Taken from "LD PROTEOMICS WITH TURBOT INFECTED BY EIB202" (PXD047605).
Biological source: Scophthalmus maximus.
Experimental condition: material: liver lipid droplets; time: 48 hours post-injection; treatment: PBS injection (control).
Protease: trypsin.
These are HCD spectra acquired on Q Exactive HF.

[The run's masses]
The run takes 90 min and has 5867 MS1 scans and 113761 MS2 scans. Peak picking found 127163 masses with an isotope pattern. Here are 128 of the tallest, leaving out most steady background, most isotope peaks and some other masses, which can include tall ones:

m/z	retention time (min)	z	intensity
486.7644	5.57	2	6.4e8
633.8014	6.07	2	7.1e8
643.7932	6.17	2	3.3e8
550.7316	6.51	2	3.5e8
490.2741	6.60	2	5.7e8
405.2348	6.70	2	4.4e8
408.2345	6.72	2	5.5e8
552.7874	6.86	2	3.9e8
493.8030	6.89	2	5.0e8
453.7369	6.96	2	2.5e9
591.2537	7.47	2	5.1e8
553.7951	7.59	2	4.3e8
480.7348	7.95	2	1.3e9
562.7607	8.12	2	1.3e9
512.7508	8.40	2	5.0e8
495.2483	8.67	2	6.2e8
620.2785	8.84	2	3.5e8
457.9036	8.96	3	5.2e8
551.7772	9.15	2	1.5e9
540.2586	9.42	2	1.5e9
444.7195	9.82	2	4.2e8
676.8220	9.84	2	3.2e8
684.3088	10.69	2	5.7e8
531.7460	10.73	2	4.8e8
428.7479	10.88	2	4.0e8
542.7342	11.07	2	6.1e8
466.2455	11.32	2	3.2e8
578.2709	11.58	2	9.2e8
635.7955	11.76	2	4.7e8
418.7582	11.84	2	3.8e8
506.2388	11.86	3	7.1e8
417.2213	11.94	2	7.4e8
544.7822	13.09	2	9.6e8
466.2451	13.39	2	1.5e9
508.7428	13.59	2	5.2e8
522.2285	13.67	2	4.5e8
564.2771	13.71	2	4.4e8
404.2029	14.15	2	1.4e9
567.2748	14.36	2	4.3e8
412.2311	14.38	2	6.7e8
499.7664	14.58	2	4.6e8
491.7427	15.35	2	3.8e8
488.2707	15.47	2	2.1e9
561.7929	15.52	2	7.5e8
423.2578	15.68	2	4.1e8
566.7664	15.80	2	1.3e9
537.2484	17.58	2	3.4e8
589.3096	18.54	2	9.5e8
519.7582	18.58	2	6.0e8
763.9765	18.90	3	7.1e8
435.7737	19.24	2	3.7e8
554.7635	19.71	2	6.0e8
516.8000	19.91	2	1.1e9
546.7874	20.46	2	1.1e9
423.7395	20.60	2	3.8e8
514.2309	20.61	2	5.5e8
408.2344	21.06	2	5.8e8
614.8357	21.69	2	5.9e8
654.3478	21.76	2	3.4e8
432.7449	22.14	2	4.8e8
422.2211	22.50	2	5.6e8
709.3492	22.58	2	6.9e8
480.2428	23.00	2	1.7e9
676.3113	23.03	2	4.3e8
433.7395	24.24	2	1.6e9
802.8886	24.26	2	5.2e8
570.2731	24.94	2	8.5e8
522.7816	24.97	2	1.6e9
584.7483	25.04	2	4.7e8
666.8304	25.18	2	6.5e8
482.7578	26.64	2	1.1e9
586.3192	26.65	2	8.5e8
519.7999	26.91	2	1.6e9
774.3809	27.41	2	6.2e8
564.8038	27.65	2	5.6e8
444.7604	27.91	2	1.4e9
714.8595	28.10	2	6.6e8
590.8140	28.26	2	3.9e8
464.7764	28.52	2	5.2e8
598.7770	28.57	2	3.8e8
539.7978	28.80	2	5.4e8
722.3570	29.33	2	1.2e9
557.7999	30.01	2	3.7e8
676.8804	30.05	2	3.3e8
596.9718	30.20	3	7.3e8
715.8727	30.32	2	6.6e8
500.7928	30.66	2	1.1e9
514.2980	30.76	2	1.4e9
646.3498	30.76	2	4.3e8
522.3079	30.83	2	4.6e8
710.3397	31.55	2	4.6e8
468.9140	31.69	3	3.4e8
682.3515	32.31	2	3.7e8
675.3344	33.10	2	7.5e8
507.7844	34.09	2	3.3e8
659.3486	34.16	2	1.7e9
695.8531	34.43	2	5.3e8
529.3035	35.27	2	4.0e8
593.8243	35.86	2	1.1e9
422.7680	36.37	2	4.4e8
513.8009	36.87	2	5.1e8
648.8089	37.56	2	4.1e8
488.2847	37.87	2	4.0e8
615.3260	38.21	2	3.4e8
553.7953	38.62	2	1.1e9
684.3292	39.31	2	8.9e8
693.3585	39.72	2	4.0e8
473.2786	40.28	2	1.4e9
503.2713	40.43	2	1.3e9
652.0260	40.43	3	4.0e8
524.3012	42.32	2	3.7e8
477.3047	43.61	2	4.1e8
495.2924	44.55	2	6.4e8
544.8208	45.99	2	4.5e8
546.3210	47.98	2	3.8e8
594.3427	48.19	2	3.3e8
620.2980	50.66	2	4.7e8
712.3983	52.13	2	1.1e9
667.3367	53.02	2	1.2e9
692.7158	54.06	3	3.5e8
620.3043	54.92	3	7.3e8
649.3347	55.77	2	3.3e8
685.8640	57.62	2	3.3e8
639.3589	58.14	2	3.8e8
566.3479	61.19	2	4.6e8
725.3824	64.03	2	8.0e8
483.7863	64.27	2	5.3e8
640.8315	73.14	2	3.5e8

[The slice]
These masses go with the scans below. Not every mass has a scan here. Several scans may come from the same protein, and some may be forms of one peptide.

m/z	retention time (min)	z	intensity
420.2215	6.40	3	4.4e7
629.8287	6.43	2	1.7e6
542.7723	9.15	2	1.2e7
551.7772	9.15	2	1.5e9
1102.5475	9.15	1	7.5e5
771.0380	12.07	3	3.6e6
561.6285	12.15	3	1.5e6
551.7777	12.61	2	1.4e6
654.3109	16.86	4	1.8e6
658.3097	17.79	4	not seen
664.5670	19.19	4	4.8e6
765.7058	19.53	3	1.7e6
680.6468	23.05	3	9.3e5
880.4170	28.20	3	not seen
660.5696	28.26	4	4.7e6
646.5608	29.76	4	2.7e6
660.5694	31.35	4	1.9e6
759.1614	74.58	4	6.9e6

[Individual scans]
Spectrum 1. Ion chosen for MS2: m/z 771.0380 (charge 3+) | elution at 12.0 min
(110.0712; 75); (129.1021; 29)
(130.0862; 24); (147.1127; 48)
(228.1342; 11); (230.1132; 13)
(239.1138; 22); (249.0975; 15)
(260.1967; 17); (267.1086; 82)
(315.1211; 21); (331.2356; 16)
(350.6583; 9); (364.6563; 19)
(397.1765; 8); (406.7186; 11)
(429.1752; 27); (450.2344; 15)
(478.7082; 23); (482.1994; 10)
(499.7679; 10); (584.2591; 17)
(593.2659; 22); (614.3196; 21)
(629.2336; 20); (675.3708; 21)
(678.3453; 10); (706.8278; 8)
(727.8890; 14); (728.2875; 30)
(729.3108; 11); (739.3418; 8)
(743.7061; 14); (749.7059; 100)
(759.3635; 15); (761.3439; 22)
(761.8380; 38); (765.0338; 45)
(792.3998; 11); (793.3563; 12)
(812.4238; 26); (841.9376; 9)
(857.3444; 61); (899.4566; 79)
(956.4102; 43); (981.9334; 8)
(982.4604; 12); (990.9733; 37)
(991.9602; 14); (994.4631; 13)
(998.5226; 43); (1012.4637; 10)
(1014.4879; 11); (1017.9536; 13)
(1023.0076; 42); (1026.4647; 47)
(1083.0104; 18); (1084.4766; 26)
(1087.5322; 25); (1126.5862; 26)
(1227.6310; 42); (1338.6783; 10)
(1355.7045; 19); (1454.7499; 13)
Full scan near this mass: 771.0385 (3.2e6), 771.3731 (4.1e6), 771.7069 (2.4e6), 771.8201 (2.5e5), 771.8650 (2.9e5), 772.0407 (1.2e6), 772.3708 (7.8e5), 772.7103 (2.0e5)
Annotated peaks: 147.1127 (y1 +K); 260.1967 (y2 +L); 331.2356 (y3 +A); 675.3708 (y6 +NTE); 812.4238 (y7 +H); 406.7186 (y7²⁺); 899.4566 (y8 +S); 450.2344 (y8²⁺); 998.5226 (y9 +V); 499.7679 (y9²⁺); 1126.5862 (y10 +Q); 1227.6310 (y11 +T); 614.3196 (y11²⁺); 1355.7045 (y12 +Q); 678.3453 (y12²⁺); 1454.7499 (y13 +V); 727.8890 (y13²⁺); 792.3998 (y14²⁺ +E); 841.9376 (y15²⁺ +V); 1023.0076 (y18²⁺ +SQM[+15.9949]); 1087.5322 (y19²⁺ +E); 267.1086 (b2 +HE); 482.1994 (b4 +SQ); 629.2336 (b5 +M[+15.9949]); 315.1211 (b5²⁺); 364.6563 (b6²⁺ +V); 857.3444 (b7 +E); 429.1752 (b7²⁺); 956.4102 (b8 +V); 478.7082 (b8²⁺); 1084.4766 (b9 +Q); 593.2659 (b10²⁺ +T); 706.8278 (b12²⁺ +QV); 1026.4647 (b18²⁺); 1083.0104 (b19²⁺ +L); 129.1021 (y1-H2O); 130.0862 (y1-NH3); 1338.6783 (y12-NH3); 1014.4879 (y18-NH3²⁺); 249.0975 (b2-H2O); 584.2591 (b10-H2O²⁺); 981.9334 (b17-H2O²⁺); 1017.9536 (b18-NH3²⁺); 239.1138 (a2); 749.7059 (precursor-CH4SO³⁺); 765.0338 (precursor-H2O³⁺); 228.1342 (VQ internal); 230.1132 (QT internal); 110.0712 (H immonium)
Peptide: HESQM[+15.9949]VEVQTQVSHNTEALK - 0.99

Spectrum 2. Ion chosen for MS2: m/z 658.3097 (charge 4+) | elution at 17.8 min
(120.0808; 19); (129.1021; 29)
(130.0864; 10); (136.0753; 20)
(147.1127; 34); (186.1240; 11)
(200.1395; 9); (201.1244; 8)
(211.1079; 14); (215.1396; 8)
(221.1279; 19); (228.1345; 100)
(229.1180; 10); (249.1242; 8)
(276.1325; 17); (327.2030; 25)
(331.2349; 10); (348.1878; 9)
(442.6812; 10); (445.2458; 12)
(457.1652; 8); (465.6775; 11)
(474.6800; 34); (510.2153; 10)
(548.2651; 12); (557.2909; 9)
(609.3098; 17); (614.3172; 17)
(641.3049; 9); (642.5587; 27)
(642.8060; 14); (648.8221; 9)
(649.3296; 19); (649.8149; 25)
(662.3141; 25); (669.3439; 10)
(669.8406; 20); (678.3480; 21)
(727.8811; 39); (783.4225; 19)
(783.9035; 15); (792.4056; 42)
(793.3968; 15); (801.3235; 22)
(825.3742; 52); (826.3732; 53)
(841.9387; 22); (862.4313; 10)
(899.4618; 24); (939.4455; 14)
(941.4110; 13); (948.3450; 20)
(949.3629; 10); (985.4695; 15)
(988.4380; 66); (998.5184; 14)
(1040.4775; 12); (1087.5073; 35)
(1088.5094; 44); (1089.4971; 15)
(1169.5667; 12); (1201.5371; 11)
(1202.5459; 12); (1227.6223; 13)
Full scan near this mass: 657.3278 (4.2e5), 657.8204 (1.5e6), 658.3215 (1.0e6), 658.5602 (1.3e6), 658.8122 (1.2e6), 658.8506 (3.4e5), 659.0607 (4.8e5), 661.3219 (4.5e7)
Against scan 1, the neutral mass is about 319.12 Da heavier. Recurring here: scan 1's y8, y9, y11, y11²⁺, y12²⁺, y13²⁺, y14²⁺ and y15²⁺. Shifted by that mass, divided by the ion's charge: scan 1's b4 to 801.3235 (b6 here), b5 to 948.3450 (b7 here), b5²⁺ to 474.6800 (b7²⁺ here).
Annotated peaks: 147.1127 (y1 +K); 331.2349 (y3 +AL); 899.4618 (y8); 998.5184 (y9 +V); 1227.6223 (y11 +TQ); 614.3172 (y11²⁺); 678.3480 (y12²⁺ +Q); 727.8811 (y13²⁺ +V); 792.4056 (y14²⁺ +E); 841.9387 (y15²⁺ +V); 1087.5073 (y19²⁺); 801.3235 (b6); 948.3450 (b7 +M[+15.9949]); 474.6800 (b7²⁺); 129.1021 (y1-H2O); 130.0864 (y1-NH3); 669.3439 (y12-H2O²⁺); 669.8406 (y12-NH3²⁺); 783.9035 (y14-NH3²⁺); 465.6775 (b7-H2O²⁺)
Peptide: TW[+31.9898]HESQM[+15.9949]VEVQTQVSHNTEALK - 0.80

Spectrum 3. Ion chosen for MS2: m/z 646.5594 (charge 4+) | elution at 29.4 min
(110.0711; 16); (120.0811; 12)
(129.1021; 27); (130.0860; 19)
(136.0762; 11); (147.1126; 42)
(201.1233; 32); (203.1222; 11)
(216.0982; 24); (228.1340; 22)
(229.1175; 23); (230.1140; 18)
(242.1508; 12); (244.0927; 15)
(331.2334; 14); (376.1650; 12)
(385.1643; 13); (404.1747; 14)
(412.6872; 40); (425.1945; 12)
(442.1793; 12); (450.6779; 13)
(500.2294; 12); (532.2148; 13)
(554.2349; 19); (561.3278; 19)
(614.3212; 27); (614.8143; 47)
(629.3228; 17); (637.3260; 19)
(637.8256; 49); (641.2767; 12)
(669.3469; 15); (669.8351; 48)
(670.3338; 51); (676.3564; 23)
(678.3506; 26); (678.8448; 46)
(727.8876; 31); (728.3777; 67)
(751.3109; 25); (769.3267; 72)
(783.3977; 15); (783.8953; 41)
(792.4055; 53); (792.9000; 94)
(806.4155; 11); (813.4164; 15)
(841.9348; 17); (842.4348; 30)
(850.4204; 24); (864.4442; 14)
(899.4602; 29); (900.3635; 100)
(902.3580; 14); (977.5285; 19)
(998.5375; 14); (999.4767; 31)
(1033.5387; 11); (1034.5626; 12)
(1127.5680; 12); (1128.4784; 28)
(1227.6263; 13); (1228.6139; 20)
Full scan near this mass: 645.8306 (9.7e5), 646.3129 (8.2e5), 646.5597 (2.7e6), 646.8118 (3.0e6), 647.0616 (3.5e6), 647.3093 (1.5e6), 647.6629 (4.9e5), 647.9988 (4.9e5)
Annotated peaks: 147.1126 (y1 +K); 331.2334 (y3 +AL); 561.3278 (y5 +TE); 676.3564 (y6 +N[+0.9840]); 813.4164 (y7 +H); 1127.5680 (y10 +QVS); 1228.6139 (y11 +T); 614.8143 (y11²⁺); 678.8448 (y12²⁺ +Q); 728.3777 (y13²⁺ +V); 792.9000 (y14²⁺ +E); 842.4348 (y15²⁺ +V); 425.1945 (b3 +TWH); 554.2349 (b4 +E); 641.2767 (b5 +S); 769.3267 (b6 +Q); 385.1643 (b6²⁺); 900.3635 (b7 +M); 500.2294 (b8²⁺ +V); 1128.4784 (b9 +E); 129.1021 (y1-H2O); 130.0860 (y1-NH3); 669.8351 (y12-H2O²⁺); 670.3338 (y12-NH3²⁺); 783.8953 (y14-H2O²⁺); 751.3109 (b6-H2O); 376.1650 (b6-H2O²⁺); 442.1793 (b7-NH3²⁺); 201.1233 (VE-CO internal); 216.0982 (SQ internal); 228.1340 (VQ internal); 229.1175 (VE internal); 230.1140 (QT internal); 110.0711 (H immonium)
Peptide: TWHESQMVEVQTQVSHN[+0.9840]TEALK - 0.80; TWHESQMVEVQTQ[+0.9840]VSHNTEALK - 0.20
The doubt is over which residue is modified.

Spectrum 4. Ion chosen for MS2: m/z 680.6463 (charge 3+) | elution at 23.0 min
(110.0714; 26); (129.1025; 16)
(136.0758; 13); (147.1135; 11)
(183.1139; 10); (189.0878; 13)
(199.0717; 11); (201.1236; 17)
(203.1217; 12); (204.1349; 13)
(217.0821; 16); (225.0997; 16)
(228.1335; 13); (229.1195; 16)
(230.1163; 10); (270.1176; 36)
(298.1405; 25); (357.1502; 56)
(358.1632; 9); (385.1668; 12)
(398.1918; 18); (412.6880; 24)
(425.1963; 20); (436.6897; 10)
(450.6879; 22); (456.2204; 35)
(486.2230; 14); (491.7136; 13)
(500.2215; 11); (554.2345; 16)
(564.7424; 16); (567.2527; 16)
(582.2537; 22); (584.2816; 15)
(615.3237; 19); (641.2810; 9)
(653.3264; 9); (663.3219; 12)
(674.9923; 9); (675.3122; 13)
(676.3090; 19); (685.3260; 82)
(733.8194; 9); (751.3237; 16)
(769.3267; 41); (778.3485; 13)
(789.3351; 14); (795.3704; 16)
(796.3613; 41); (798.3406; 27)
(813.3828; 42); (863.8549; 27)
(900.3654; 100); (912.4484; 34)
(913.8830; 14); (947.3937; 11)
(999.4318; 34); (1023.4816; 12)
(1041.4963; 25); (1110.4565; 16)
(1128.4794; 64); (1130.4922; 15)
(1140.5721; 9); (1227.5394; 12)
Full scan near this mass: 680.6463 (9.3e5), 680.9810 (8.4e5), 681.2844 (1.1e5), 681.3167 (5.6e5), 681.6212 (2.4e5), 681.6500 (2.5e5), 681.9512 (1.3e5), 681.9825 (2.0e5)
Annotated peaks: 270.1176 (y2 +HN); 357.1502 (y3 +S); 456.2204 (y4 +V); 584.2816 (y5 +Q); 685.3260 (y6 +T); 813.3828 (y7 +Q); 912.4484 (y8 +V); 1041.4963 (y9 +E); 1140.5721 (y10 +V); 425.1963 (b3 +TWH); 554.2345 (b4 +E); 769.3267 (b6 +SQ); 385.1668 (b6²⁺); 900.3654 (b7 +M); 450.6879 (b7²⁺); 999.4318 (b8 +V); 500.2215 (b8²⁺); 1128.4794 (b9 +E); 564.7424 (b9²⁺); 1227.5394 (b10 +V); 567.2527 (y5-NH3); 795.3704 (y7-H2O); 796.3613 (y7-NH3); 398.1918 (y7-H2O²⁺); 1023.4816 (y9-H2O); 751.3237 (b6-H2O); 491.7136 (b8-NH3²⁺); 1110.4565 (b9-H2O); 189.0878 (ES-CO internal); 199.0717 (ES-H2O internal); 201.1236 (VE-CO internal); 217.0821 (ES internal); 225.0997 (SH internal); 228.1335 (VQ internal); 229.1195 (VE internal); 110.0714 (H immonium)
Peptide: TWHESQMVEVQTQVSHN - 0.99

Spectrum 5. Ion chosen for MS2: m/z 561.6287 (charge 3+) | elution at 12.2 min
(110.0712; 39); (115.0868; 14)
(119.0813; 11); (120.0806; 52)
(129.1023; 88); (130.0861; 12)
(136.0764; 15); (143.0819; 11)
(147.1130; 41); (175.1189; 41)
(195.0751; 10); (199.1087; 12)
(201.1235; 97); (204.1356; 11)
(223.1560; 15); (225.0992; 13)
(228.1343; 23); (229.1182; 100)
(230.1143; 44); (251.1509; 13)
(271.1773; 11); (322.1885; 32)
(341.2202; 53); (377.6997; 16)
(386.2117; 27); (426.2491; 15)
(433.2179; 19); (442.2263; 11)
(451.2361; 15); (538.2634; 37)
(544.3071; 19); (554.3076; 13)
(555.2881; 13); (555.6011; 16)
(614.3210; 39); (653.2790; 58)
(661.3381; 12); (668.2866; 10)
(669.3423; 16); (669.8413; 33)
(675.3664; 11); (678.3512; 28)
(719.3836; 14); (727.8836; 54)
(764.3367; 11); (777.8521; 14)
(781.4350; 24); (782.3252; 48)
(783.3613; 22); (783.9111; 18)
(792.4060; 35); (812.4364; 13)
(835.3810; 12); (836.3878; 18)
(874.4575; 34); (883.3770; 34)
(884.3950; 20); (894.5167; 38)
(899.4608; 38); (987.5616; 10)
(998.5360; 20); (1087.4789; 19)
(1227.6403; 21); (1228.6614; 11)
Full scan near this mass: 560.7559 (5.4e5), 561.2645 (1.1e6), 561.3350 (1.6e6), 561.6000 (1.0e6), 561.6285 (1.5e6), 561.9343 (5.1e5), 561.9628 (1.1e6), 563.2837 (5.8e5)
Compared with scan 1, this peptide measures about 628.23 Da lighter. The peaks in common include scan 1's y7, y8, y9, y11, y11²⁺, y12²⁺, y13²⁺ and y14²⁺. Moved by the same mass: scan 1's b7 to 229.1182 (b2 here).
Annotated peaks: 147.1130 (y1 +K); 675.3664 (y6); 812.4364 (y7 +H); 899.4608 (y8 +S); 998.5360 (y9 +V); 1227.6403 (y11 +TQ); 614.3210 (y11²⁺); 678.3512 (y12²⁺ +Q); 727.8836 (y13²⁺ +V); 792.4060 (y14²⁺ +E); 229.1182 (b2 +VE); 129.1023 (y1-H2O); 130.0861 (y1-NH3); 555.2881 (y10-NH3²⁺); 669.3423 (y12-H2O²⁺); 669.8413 (y12-NH3²⁺); 201.1235 (a2); 110.0712 (H immonium)
Peptide: VEVQTQVSHNTEALK - 0.99

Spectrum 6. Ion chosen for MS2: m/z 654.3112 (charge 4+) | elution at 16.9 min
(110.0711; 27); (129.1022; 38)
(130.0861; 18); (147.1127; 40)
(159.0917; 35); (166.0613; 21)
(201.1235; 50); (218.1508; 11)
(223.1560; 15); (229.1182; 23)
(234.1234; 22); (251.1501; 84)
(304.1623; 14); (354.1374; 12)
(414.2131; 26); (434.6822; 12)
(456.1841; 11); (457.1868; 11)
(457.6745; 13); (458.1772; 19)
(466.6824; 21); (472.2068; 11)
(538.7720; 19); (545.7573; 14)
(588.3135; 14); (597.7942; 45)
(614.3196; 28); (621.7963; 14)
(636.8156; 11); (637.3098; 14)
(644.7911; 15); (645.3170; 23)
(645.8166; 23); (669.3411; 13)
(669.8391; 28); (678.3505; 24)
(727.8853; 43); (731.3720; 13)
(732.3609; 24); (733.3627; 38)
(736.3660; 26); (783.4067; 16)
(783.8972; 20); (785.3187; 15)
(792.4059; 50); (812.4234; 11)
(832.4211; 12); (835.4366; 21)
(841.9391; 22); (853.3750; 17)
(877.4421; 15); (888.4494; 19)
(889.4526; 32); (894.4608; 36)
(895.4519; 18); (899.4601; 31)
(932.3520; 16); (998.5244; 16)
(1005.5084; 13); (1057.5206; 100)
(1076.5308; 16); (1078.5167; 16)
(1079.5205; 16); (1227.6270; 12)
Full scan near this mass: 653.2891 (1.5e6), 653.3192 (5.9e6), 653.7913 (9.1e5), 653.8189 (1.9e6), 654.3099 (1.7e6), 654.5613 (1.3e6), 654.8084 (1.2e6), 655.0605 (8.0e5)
Annotated peaks: 147.1127 (y1 +K); 812.4234 (y7); 899.4601 (y8 +S); 998.5244 (y9 +V); 1227.6270 (y11 +TQ); 614.3196 (y11²⁺); 678.3505 (y12²⁺ +Q); 727.8853 (y13²⁺ +V); 792.4059 (y14²⁺ +E); 841.9391 (y15²⁺ +V); 1079.5205 (y19²⁺); 457.1868 (b3 +TW[+31.9898]H); 932.3520 (b7); 466.6824 (b7²⁺); 129.1022 (y1-H2O); 130.0861 (y1-NH3); 669.3411 (y12-H2O²⁺); 669.8391 (y12-NH3²⁺); 783.4067 (y14-H2O²⁺); 783.8972 (y14-NH3²⁺); 457.6745 (b7-H2O²⁺); 110.0711 (H immonium); 159.0917 (W immonium)
Peptide: TW[+31.9898]HESQMVEVQTQVSHNTEALK - 0.35

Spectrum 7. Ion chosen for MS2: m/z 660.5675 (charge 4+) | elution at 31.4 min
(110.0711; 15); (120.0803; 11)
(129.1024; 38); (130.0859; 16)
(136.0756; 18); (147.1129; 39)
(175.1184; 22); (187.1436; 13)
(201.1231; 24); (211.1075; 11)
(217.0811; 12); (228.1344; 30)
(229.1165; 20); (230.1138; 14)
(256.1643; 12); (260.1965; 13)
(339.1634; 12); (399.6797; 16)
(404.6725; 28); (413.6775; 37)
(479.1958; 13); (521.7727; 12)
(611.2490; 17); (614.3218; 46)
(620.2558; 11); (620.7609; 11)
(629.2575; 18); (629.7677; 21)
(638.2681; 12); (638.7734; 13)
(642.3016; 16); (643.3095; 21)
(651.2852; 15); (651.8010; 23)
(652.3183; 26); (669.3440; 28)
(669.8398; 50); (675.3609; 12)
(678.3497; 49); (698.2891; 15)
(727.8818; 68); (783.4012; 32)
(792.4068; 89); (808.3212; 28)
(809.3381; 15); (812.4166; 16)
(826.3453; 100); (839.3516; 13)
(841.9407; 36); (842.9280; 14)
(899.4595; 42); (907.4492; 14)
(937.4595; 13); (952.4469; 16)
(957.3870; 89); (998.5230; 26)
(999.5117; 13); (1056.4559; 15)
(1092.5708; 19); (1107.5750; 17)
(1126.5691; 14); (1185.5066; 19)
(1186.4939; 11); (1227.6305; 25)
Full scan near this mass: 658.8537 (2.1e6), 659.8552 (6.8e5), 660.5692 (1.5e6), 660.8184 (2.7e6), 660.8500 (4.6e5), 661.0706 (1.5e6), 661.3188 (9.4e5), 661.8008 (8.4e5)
Compared with scan 5, the neutral mass is about 956.38 Da heavier. Shared peaks include that scan's y6, y8, y9, y11, y11²⁺, y12²⁺, y13²⁺ and y14²⁺. Moved by the same mass: scan 5's b2 to 1185.5066 (b9 here).
Annotated peaks: 147.1129 (y1 +K); 260.1965 (y2 +L); 675.3609 (y6); 812.4166 (y7 +H); 899.4595 (y8 +S); 998.5230 (y9 +V); 1126.5691 (y10 +Q); 1227.6305 (y11 +T); 614.3218 (y11²⁺); 678.3497 (y12²⁺ +Q); 727.8818 (y13²⁺ +V); 792.4068 (y14²⁺ +E); 841.9407 (y15²⁺ +V); 907.4492 (y16²⁺ +M); 611.2490 (b4); 698.2891 (b5 +S); 826.3453 (b6 +Q); 413.6775 (b6²⁺); 957.3870 (b7 +M); 479.1958 (b7²⁺); 1056.4559 (b8 +V); 1185.5066 (b9 +E); 129.1024 (y1-H2O); 130.0859 (y1-NH3); 669.3440 (y12-H2O²⁺); 669.8398 (y12-NH3²⁺); 783.4012 (y14-H2O²⁺); 404.6725 (b6-H2O²⁺); 201.1231 (VE-CO internal); 211.1075 (VE-H2O internal); 217.0811 (ES internal); 228.1344 (VQ internal); 229.1165 (VE internal); 230.1138 (QT internal); 110.0711 (H immonium)
Peptide: TWH[+57.0215]ESQMVEVQTQVSHNTEALK - 0.50; TWHE[+57.0215]SQMVEVQTQVSHNTEALK - 0.10; [+57.0215]-TWHESQMVEVQTQVSHNTEALK - 0.05
The doubt is over which residue is modified.

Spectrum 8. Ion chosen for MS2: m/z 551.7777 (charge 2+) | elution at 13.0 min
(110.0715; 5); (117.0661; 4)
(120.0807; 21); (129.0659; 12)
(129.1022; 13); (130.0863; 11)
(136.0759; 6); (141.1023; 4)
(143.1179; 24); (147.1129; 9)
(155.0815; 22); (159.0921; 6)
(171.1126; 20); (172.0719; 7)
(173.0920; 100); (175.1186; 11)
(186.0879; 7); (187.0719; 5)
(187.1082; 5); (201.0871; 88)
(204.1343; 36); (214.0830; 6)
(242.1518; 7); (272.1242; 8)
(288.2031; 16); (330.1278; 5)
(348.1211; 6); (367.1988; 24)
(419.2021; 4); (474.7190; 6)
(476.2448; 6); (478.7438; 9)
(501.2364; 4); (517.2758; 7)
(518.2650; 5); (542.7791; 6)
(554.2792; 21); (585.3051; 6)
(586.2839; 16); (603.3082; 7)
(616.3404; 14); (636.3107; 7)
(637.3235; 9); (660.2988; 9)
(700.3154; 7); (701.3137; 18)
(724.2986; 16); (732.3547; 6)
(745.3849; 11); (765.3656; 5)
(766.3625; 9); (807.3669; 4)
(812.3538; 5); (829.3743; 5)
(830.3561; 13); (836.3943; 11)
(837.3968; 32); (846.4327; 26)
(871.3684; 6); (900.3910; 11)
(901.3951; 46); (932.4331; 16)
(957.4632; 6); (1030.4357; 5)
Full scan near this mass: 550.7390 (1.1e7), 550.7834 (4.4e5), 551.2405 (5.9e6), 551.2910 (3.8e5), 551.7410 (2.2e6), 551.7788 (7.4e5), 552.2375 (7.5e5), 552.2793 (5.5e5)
Annotated peaks: 175.1186 (y1 +R); 288.2031 (y2 +L); 517.2758 (y4 +ND); 616.3404 (y5 +V); 745.3849 (y6 +E); 846.4327 (y7 +T); 129.0659 (b2 +GA); 586.2839 (b6); 957.4632 (y8-NH3); 478.7438 (y8-H2O²⁺)
Peptide: GAQTEVNDLR - 0.99

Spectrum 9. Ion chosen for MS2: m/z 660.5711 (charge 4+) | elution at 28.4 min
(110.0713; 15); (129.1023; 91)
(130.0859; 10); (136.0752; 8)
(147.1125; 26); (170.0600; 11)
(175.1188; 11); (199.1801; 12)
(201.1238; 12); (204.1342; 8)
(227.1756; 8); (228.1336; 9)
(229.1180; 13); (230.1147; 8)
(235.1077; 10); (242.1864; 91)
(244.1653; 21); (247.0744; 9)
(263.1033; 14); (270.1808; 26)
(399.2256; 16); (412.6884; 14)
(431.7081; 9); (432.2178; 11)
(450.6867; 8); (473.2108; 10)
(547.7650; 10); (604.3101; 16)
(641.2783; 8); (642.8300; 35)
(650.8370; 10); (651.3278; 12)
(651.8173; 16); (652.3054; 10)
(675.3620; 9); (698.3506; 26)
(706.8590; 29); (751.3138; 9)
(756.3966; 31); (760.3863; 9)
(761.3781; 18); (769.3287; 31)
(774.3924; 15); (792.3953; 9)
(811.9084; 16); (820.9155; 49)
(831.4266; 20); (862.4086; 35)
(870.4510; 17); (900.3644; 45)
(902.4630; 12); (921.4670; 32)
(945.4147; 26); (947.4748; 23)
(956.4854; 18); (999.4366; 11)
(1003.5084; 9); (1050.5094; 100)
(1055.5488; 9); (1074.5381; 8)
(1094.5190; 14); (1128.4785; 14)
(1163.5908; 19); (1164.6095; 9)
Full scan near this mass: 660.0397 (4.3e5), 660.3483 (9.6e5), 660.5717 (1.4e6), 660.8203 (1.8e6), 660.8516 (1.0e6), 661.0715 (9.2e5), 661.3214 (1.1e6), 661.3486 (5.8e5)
Compared with scan 4, the neutral mass is about 599.34 Da heavier. The peaks in common include that scan's b6, b7, b7²⁺, b8 and b9. Moved by the same mass: scan 4's y3 to 956.4854 (y8 here), y4 to 1055.5488 (y9 here).
Annotated peaks: 147.1125 (y1 +K); 675.3620 (y6); 956.4854 (y8 +SH[+57.0215]); 1055.5488 (y9 +V); 642.8300 (y11²⁺ +TQ); 706.8590 (y12²⁺ +Q); 756.3966 (y13²⁺ +V); 820.9155 (y14²⁺ +E); 870.4510 (y15²⁺ +V); 769.3287 (b6); 900.3644 (b7 +M); 450.6867 (b7²⁺); 999.4366 (b8 +V); 1128.4785 (b9 +E); 129.1023 (y1-H2O); 130.0859 (y1-NH3); 242.1864 (y2-H2O); 698.3506 (y12-NH3²⁺); 811.9084 (y14-H2O²⁺); 751.3138 (b6-H2O); 110.0713 (H immonium)
Peptide: TWHESQMVEVQTQVSH[+57.0215]NTEALK - 0.70

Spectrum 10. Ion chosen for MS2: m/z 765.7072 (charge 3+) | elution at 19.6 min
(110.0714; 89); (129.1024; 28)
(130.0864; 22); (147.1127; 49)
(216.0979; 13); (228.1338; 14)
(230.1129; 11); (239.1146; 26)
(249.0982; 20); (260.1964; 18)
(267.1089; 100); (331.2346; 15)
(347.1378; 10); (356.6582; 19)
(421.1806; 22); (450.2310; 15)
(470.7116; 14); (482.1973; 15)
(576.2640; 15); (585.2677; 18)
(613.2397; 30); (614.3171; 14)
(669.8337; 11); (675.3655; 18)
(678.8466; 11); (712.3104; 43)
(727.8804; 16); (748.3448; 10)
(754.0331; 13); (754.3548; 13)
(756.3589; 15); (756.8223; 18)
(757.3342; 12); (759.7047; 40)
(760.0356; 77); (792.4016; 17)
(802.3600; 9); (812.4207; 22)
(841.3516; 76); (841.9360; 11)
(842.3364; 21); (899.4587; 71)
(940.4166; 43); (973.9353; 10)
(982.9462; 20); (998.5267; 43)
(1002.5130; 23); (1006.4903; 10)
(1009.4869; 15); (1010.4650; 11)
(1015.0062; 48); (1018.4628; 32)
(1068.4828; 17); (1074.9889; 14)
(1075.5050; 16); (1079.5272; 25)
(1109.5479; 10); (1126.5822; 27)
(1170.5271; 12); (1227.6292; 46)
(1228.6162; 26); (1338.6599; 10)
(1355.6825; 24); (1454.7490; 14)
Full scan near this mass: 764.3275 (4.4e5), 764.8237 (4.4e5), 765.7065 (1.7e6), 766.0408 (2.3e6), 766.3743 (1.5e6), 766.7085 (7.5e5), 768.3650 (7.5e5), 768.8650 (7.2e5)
Compared with scan 1, the neutral mass is about 15.99 Da lighter. The peaks in common include that scan's y10, y11, y11²⁺, y12, y13, y13²⁺, y14²⁺ and y15²⁺. Shifted by that mass, divided by the ion's charge: scan 1's b5 to 613.2397, b6²⁺ to 356.6582, b7 to 841.3516, b7²⁺ to 421.1806, b8 to 940.4166.
Annotated peaks: 147.1127 (y1 +K); 260.1964 (y2 +L); 331.2346 (y3 +A); 675.3655 (y6 +NTE); 812.4207 (y7 +H); 899.4587 (y8 +S); 450.2310 (y8²⁺); 998.5267 (y9 +V); 1126.5822 (y10 +Q); 1227.6292 (y11 +T); 614.3171 (y11²⁺); 1355.6825 (y12 +Q); 1454.7490 (y13 +V); 727.8804 (y13²⁺); 792.4016 (y14²⁺ +E); 841.9360 (y15²⁺ +V); 1015.0062 (y18²⁺ +SQM); 1079.5272 (y19²⁺ +E); 267.1089 (b2 +HE); 482.1973 (b4 +SQ); 613.2397 (b5 +M); 712.3104 (b6 +V); 356.6582 (b6²⁺); 841.3516 (b7 +E); 421.1806 (b7²⁺); 940.4166 (b8 +V); 470.7116 (b8²⁺); 1068.4828 (b9 +Q); 585.2677 (b10²⁺ +T); 982.9462 (b17²⁺); 1018.4628 (b18²⁺ +A); 1074.9889 (b19²⁺ +L); 129.1024 (y1-H2O); 130.0864 (y1-NH3); 1109.5479 (y10-NH3); 1338.6599 (y12-NH3); 669.8337 (y12-NH3²⁺); 1006.4903 (y18-NH3²⁺); 249.0982 (b2-H2O); 576.2640 (b10-H2O²⁺); 802.3600 (b14-NH3²⁺); 973.9353 (b17-H2O²⁺); 239.1146 (a2); 759.7047 (precursor-H2O³⁺); 760.0356 (precursor-NH3³⁺); 216.0979 (SQ internal); 228.1338 (VQ internal); 230.1129 (QT internal); 347.1378 (SQM internal); 110.0714 (H immonium)
Peptide: HESQMVEVQTQVSHNTEALK - 0.99

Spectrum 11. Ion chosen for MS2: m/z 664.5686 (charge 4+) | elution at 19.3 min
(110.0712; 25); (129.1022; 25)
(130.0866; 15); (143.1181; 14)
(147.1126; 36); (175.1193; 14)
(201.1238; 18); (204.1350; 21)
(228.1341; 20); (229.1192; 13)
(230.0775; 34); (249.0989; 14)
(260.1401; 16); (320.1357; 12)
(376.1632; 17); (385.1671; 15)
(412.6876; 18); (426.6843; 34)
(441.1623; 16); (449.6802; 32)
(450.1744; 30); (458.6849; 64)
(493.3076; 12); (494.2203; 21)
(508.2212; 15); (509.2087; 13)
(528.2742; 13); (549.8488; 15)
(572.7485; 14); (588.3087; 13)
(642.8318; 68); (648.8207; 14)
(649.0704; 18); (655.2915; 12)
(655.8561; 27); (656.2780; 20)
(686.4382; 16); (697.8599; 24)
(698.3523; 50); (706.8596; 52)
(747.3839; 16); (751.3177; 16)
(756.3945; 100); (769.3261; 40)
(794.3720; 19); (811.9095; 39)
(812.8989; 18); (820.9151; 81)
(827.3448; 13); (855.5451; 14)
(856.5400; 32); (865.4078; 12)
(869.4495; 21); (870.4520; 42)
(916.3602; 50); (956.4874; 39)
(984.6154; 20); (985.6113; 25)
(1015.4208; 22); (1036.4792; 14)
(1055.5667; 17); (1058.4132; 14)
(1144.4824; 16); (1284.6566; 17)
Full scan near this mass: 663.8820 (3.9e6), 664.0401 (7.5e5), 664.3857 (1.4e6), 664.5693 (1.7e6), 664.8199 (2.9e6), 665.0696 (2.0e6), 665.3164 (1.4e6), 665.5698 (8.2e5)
Annotated peaks: 147.1126 (y1 +K); 869.4495 (y7); 956.4874 (y8 +S); 528.2742 (y9²⁺ +V); 1284.6566 (y11 +TQ); 642.8318 (y11²⁺); 706.8596 (y12²⁺ +Q); 756.3945 (y13²⁺ +V); 820.9151 (y14²⁺ +E); 870.4520 (y15²⁺ +V); 769.3261 (b6); 385.1671 (b6²⁺); 916.3602 (b7 +M[+15.9949]); 458.6849 (b7²⁺); 1015.4208 (b8 +V); 508.2212 (b8²⁺); 1144.4824 (b9 +E); 129.1022 (y1-H2O); 130.0866 (y1-NH3); 697.8599 (y12-H2O²⁺); 698.3523 (y12-NH3²⁺); 747.3839 (y13-H2O²⁺); 811.9095 (y14-H2O²⁺); 751.3177 (b6-H2O); 376.1632 (b6-H2O²⁺); 449.6802 (b7-H2O²⁺); 450.1744 (b7-NH3²⁺); 260.1401 (a2); 201.1238 (VE-CO internal); 228.1341 (VQ internal); 229.1192 (VE internal); 110.0712 (H immonium)
Peptide: TWHESQM[+15.9949]VEVQTQVSH[+57.0215]NTEALK - 0.35; TWHESQM[+15.9949]VEVQTQVSHNTE[+57.0215]ALK - 0.05
The doubt is over which residue is modified.

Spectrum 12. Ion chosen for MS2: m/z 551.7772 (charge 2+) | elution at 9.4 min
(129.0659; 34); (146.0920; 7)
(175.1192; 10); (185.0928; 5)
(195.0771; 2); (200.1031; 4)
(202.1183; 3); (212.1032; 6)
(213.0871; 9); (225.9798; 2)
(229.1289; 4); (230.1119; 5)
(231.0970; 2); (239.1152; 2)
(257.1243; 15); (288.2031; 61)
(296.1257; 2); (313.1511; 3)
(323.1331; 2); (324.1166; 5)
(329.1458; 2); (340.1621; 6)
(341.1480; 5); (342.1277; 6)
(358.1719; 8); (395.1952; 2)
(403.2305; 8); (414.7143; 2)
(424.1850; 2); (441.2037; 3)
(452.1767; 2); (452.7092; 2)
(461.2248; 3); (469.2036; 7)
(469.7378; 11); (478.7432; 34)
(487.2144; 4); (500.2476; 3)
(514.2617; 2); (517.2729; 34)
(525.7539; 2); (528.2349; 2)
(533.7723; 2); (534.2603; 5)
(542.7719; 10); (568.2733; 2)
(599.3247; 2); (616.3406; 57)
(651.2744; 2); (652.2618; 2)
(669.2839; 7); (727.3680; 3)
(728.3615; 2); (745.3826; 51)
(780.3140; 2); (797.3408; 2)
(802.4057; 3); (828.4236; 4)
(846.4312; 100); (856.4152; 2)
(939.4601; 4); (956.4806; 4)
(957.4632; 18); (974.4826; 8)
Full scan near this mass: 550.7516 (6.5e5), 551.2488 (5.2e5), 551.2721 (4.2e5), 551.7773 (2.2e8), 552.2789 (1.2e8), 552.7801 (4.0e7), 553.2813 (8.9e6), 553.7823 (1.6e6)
The same precursor as scan 8, but 4 min earlier. Recurring here: scan 8's b2, y1, y2, y4, y5, y6 and y7.
Annotated peaks: 175.1192 (y1 +R); 288.2031 (y2 +L); 403.2305 (y3 +D); 517.2729 (y4 +N); 616.3406 (y5 +V); 745.3826 (y6 +E); 846.4312 (y7 +T); 974.4826 (y8 +Q); 129.0659 (b2 +GA); 257.1243 (b3 +Q); 358.1719 (b4 +T); 487.2144 (b5 +E); 500.2476 (y4-NH3); 727.3680 (y6-H2O); 728.3615 (y6-NH3); 828.4236 (y7-H2O); 414.7143 (y7-H2O²⁺); 956.4806 (y8-H2O); 957.4632 (y8-NH3); 478.7432 (y8-H2O²⁺); 514.2617 (y9-H2O²⁺); 239.1152 (b3-H2O); 340.1621 (b4-H2O); 341.1480 (b4-NH3); 469.2036 (b5-H2O); 568.2733 (b6-H2O); 797.3408 (b8-H2O); 229.1289 (a3); 542.7719 (precursor-H2O²⁺); 200.1031 (AQ internal); 202.1183 (QT-CO internal); 212.1032 (QT-H2O internal); 213.0871 (TE-H2O internal); 230.1119 (QT internal); 231.0970 (TE internal); 329.1458 (VND internal)
Peptide: GAQTEVNDLR - 0.99

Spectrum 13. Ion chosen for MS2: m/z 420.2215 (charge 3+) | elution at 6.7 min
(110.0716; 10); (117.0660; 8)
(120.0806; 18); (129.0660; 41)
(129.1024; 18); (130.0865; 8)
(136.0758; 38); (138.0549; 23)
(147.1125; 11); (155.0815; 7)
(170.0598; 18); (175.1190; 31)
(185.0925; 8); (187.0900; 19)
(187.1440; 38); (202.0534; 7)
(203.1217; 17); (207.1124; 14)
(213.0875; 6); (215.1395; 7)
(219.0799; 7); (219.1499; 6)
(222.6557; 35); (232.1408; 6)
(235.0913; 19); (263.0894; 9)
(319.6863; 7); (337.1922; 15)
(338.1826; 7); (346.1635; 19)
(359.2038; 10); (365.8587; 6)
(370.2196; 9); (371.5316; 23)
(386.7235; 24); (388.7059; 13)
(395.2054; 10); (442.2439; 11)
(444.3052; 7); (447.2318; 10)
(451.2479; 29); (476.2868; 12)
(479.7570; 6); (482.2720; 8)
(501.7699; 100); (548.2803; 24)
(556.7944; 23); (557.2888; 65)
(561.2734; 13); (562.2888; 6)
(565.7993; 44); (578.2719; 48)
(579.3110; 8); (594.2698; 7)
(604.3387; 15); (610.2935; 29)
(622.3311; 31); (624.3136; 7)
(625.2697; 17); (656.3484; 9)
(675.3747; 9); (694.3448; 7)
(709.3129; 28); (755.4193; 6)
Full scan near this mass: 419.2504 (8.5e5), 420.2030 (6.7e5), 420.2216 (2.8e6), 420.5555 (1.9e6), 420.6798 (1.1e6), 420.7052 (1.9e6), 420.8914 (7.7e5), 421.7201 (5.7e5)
Relative to scan 8, the neutral mass is about 156.10 Da heavier. Recurring here: that scan's b2 and y1. Moved by the same mass: scan 8's y2 to 444.3052 (y3 here).
Annotated peaks: 175.1190 (y1 +R); 444.3052 (y3 +LR); 222.6557 (y3²⁺); 337.1922 (y5²⁺ +ND); 386.7235 (y6²⁺ +V); 451.2479 (y7²⁺ +E); 501.7699 (y8²⁺ +T); 565.7993 (y9²⁺ +Q); 129.0660 (b2 +GA); 656.3484 (y5-NH3); 755.4193 (y6-NH3); 442.2439 (y7-H2O²⁺); 556.7944 (y9-H2O²⁺); 557.2888 (y9-NH3²⁺)
Peptide: GAQTEVNDLRR - 0.99

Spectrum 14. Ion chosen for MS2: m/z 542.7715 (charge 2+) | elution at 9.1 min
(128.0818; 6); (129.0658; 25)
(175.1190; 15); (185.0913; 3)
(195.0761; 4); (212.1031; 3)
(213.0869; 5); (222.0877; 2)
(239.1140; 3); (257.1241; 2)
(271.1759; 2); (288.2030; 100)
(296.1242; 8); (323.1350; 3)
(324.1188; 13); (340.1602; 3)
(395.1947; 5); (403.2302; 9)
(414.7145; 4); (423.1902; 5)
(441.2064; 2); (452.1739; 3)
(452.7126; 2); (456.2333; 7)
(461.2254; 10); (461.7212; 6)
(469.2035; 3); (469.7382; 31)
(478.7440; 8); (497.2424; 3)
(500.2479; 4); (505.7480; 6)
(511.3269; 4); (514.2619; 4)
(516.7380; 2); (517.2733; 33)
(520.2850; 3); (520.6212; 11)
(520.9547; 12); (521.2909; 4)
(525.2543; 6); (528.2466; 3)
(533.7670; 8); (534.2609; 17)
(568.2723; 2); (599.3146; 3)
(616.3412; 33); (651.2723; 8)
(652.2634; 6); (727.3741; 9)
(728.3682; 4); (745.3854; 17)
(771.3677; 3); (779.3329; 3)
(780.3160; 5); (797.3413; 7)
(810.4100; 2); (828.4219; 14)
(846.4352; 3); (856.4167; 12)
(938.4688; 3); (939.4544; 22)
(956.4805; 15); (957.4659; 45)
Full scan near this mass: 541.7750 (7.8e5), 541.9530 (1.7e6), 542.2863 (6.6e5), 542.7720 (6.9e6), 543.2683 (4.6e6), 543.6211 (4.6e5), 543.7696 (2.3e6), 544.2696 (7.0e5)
Against scan 12, the neutral mass is about 18.01 Da lighter. Shared peaks include that scan's b2, b3, y1, y2, y3, y4, y5 and y6. Moved by the same mass: that scan's b4 to 340.1602, b5 to 469.2035, y7 to 828.4219, y8 to 956.4805.
Annotated peaks: 175.1190 (y1 +R); 288.2030 (y2 +L); 403.2302 (y3 +D); 517.2733 (y4 +N); 616.3412 (y5 +V); 745.3854 (y6 +E); 828.4219 (y7 +T[-18.0106]); 414.7145 (y7²⁺); 956.4805 (y8 +Q); 478.7440 (y8²⁺); 514.2619 (y9²⁺ +A); 129.0658 (b2 +GA); 257.1241 (b3 +Q); 340.1602 (b4 +T[-18.0106]); 469.2035 (b5 +E); 568.2723 (b6 +V); 797.3413 (b8 +ND); 271.1759 (y2-NH3); 500.2479 (y4-NH3); 599.3146 (y5-NH3); 727.3741 (y6-H2O); 810.4100 (y7-H2O); 938.4688 (y8-H2O); 939.4544 (y8-NH3); 469.7382 (y8-H2O²⁺); 505.7480 (y9-NH3²⁺); 239.1140 (b3-H2O); 323.1350 (b4-NH3); 452.1739 (b5-NH3); 779.3329 (b8-H2O); 780.3160 (b8-NH3); 441.2064 (a5); 533.7670 (precursor-H2O²⁺); 534.2609 (precursor-NH3²⁺); 185.0913 (T[-18.0106]E-CO internal); 195.0761 (T[-18.0106]E-H2O internal); 212.1031 (QT[-18.0106] internal); 213.0869 (T[-18.0106]E internal)
Peptide: GAQT[-18.0106]EVNDLR - 0.90

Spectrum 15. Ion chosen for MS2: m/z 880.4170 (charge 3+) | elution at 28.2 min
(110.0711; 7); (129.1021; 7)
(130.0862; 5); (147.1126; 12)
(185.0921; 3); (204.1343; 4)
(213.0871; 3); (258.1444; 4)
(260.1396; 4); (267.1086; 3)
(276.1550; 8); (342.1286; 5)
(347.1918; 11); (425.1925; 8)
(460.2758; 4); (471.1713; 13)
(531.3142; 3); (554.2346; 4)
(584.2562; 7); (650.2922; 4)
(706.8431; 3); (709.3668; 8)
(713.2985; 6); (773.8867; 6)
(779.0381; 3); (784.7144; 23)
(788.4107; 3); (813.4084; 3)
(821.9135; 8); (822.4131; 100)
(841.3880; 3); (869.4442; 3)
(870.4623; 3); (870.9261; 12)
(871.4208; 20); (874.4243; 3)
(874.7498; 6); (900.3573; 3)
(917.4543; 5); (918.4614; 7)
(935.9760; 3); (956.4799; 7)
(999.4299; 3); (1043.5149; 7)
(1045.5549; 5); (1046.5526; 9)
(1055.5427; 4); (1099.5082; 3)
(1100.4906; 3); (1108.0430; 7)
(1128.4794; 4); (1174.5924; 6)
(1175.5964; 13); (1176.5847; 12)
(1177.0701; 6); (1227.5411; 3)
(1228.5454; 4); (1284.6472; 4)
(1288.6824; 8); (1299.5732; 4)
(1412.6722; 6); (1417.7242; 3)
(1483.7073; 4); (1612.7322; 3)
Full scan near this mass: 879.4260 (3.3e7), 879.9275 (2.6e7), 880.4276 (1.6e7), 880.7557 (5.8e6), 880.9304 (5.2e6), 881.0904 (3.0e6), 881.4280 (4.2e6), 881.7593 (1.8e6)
Annotated peaks: 147.1126 (y1 +K); 460.2758 (y4 +EAL); 869.4442 (y7 +H[+57.0215]NT); 956.4799 (y8 +S); 1055.5427 (y9 +V); 1284.6472 (y11 +TQ); 870.4623 (y15²⁺); 935.9760 (y16²⁺ +M); 1043.5149 (y18²⁺ +SQ); 1108.0430 (y19²⁺ +E); 1176.5847 (y20²⁺ +H); 784.7144 (y20³⁺); 425.1925 (b3 +TWH); 554.2346 (b4 +E); 900.3573 (b7 +SQM); 999.4299 (b8 +V); 1128.4794 (b9 +E); 1227.5411 (b10 +V); 129.1021 (y1-H2O); 130.0862 (y1-NH3); 1099.5082 (y19-NH3²⁺); 260.1396 (a2); 874.4243 (precursor-H2O³⁺); 874.7498 (precursor-NH3³⁺); 110.0711 (H immonium); 1228.5454 (b10 iso1)
Peptide: TWHESQMVEVQTQVSH[+57.0215]NTEALK - 0.35

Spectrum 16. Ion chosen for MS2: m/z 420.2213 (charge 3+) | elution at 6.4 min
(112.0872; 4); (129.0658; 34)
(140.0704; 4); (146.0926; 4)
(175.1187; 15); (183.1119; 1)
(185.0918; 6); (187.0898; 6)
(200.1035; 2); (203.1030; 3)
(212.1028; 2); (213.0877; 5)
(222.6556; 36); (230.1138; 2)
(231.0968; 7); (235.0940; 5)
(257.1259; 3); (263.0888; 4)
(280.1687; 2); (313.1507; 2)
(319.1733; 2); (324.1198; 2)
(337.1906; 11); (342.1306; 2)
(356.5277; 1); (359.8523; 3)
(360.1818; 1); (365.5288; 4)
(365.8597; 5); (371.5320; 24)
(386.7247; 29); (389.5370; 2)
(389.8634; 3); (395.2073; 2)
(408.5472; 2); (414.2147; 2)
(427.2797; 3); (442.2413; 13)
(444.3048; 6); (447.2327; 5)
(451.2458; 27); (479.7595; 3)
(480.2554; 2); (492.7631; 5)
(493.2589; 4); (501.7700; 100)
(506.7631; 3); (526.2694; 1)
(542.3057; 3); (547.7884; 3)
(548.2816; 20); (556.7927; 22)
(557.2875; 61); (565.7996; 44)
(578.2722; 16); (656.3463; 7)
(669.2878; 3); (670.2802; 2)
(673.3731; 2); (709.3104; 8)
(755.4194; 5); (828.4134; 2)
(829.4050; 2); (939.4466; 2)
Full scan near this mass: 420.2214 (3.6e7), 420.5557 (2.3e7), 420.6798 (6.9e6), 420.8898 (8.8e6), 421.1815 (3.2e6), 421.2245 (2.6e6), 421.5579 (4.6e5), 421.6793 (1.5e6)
The same precursor as scan 13 and at about the same time. Recurring here: that scan's y1, y3, y3²⁺, y5²⁺, y6²⁺, y7²⁺, y8²⁺ and y9²⁺.
Annotated peaks: 175.1187 (y1 +R); 444.3048 (y3 +LR); 222.6556 (y3²⁺); 280.1687 (y4²⁺ +D); 673.3731 (y5 +N); 337.1906 (y5²⁺); 386.7247 (y6²⁺ +V); 451.2458 (y7²⁺ +E); 501.7700 (y8²⁺ +T); 565.7996 (y9²⁺ +Q); 129.0658 (b2 +GA); 257.1259 (b3 +Q); 427.2797 (y3-NH3); 542.3057 (y4-NH3); 656.3463 (y5-NH3); 755.4194 (y6-NH3); 442.2413 (y7-H2O²⁺); 492.7631 (y8-H2O²⁺); 493.2589 (y8-NH3²⁺); 556.7927 (y9-H2O²⁺); 557.2875 (y9-NH3²⁺); 414.2147 (precursor-H2O³⁺); 200.1035 (AQ internal); 203.1030 (TE-CO internal); 212.1028 (QT-H2O internal); 213.0877 (TE-H2O internal); 230.1138 (QT internal); 231.0968 (TE internal); 112.0872 (R-NH3 immonium)
Peptide: GAQTEVNDLRR - 0.99
Probable second peptide in the scan: MMMQSGR [z=2] - 263.0888 (b2); 319.1733 (y3); 447.2327 (y4); 578.2722 (y5); 709.3104 (y6)

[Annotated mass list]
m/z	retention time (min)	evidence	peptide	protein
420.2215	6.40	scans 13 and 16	GAQTEVNDLRR	Putative keratin type I cytoskeletal 18-like isoform 2 (A0A2U9C280)
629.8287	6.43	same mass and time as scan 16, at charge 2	GAQTEVNDLRR	Putative keratin type I cytoskeletal 18-like isoform 2 (A0A2U9C280)
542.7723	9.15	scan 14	GAQT[-18.0106]EVNDLR	Putative keratin type I cytoskeletal 18-like isoform 2 (A0A2U9C280)
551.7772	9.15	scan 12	GAQTEVNDLR	Putative keratin type I cytoskeletal 18-like isoform 2 (A0A2U9C280)
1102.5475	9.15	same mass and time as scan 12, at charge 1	GAQTEVNDLR	Putative keratin type I cytoskeletal 18-like isoform 2 (A0A2U9C280)
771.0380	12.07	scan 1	HESQM[+15.9949]VEVQTQVSHNTEALK	Putative keratin type I cytoskeletal 18-like isoform 2 (A0A2U9C280)
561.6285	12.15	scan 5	VEVQTQVSHNTEALK	Putative keratin type I cytoskeletal 18-like isoform 2 (A0A2U9C280)
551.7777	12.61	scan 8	GAQTEVNDLR	Putative keratin type I cytoskeletal 18-like isoform 2 (A0A2U9C280)
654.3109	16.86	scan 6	TW[+31.9898]HESQMVEVQTQVSHNTEALK (only a guess)	Putative keratin type I cytoskeletal 18-like isoform 2 (A0A2U9C280), if the peptide is right
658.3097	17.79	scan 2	TW[+31.9898]HESQM[+15.9949]VEVQTQVSHNTEALK (uncertain)	Putative keratin type I cytoskeletal 18-like isoform 2 (A0A2U9C280), if the peptide is right
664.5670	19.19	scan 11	TWHESQM[+15.9949]VEVQTQVSH[+57.0215]NTEALK (only a guess)	Putative keratin type I cytoskeletal 18-like isoform 2 (A0A2U9C280), if the peptide is right
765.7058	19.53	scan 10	HESQMVEVQTQVSHNTEALK	Putative keratin type I cytoskeletal 18-like isoform 2 (A0A2U9C280)
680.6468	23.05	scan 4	TWHESQMVEVQTQVSHN	Putative keratin type I cytoskeletal 18-like isoform 2 (A0A2U9C280)
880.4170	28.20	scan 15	TWHESQMVEVQTQVSH[+57.0215]NTEALK (only a guess)	Putative keratin type I cytoskeletal 18-like isoform 2 (A0A2U9C280), if the peptide is right
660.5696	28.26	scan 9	TWHESQMVEVQTQVSH[+57.0215]NTEALK (uncertain)	Putative keratin type I cytoskeletal 18-like isoform 2 (A0A2U9C280), if the peptide is right
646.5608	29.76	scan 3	TWHESQMVEVQTQVSHN[+0.9840]TEALK (site uncertain)	Putative keratin type I cytoskeletal 18-like isoform 2 (A0A2U9C280)
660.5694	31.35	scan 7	TWH[+57.0215]ESQMVEVQTQVSHNTEALK (uncertain)	Putative keratin type I cytoskeletal 18-like isoform 2 (A0A2U9C280), if the peptide is right
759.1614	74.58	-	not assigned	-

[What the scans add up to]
- Scans 1, 3, 4, 5, 8, 10, 12, 13, 14 and 16: 6 peptides of Putative keratin type I cytoskeletal 18-like isoform 2 (SMAX5B_002699, A0A2U9C280). These scans cover residues 277-309 of its 435 residues. Scans 2, 6, 7, 9, 11 and 15 may belong here too.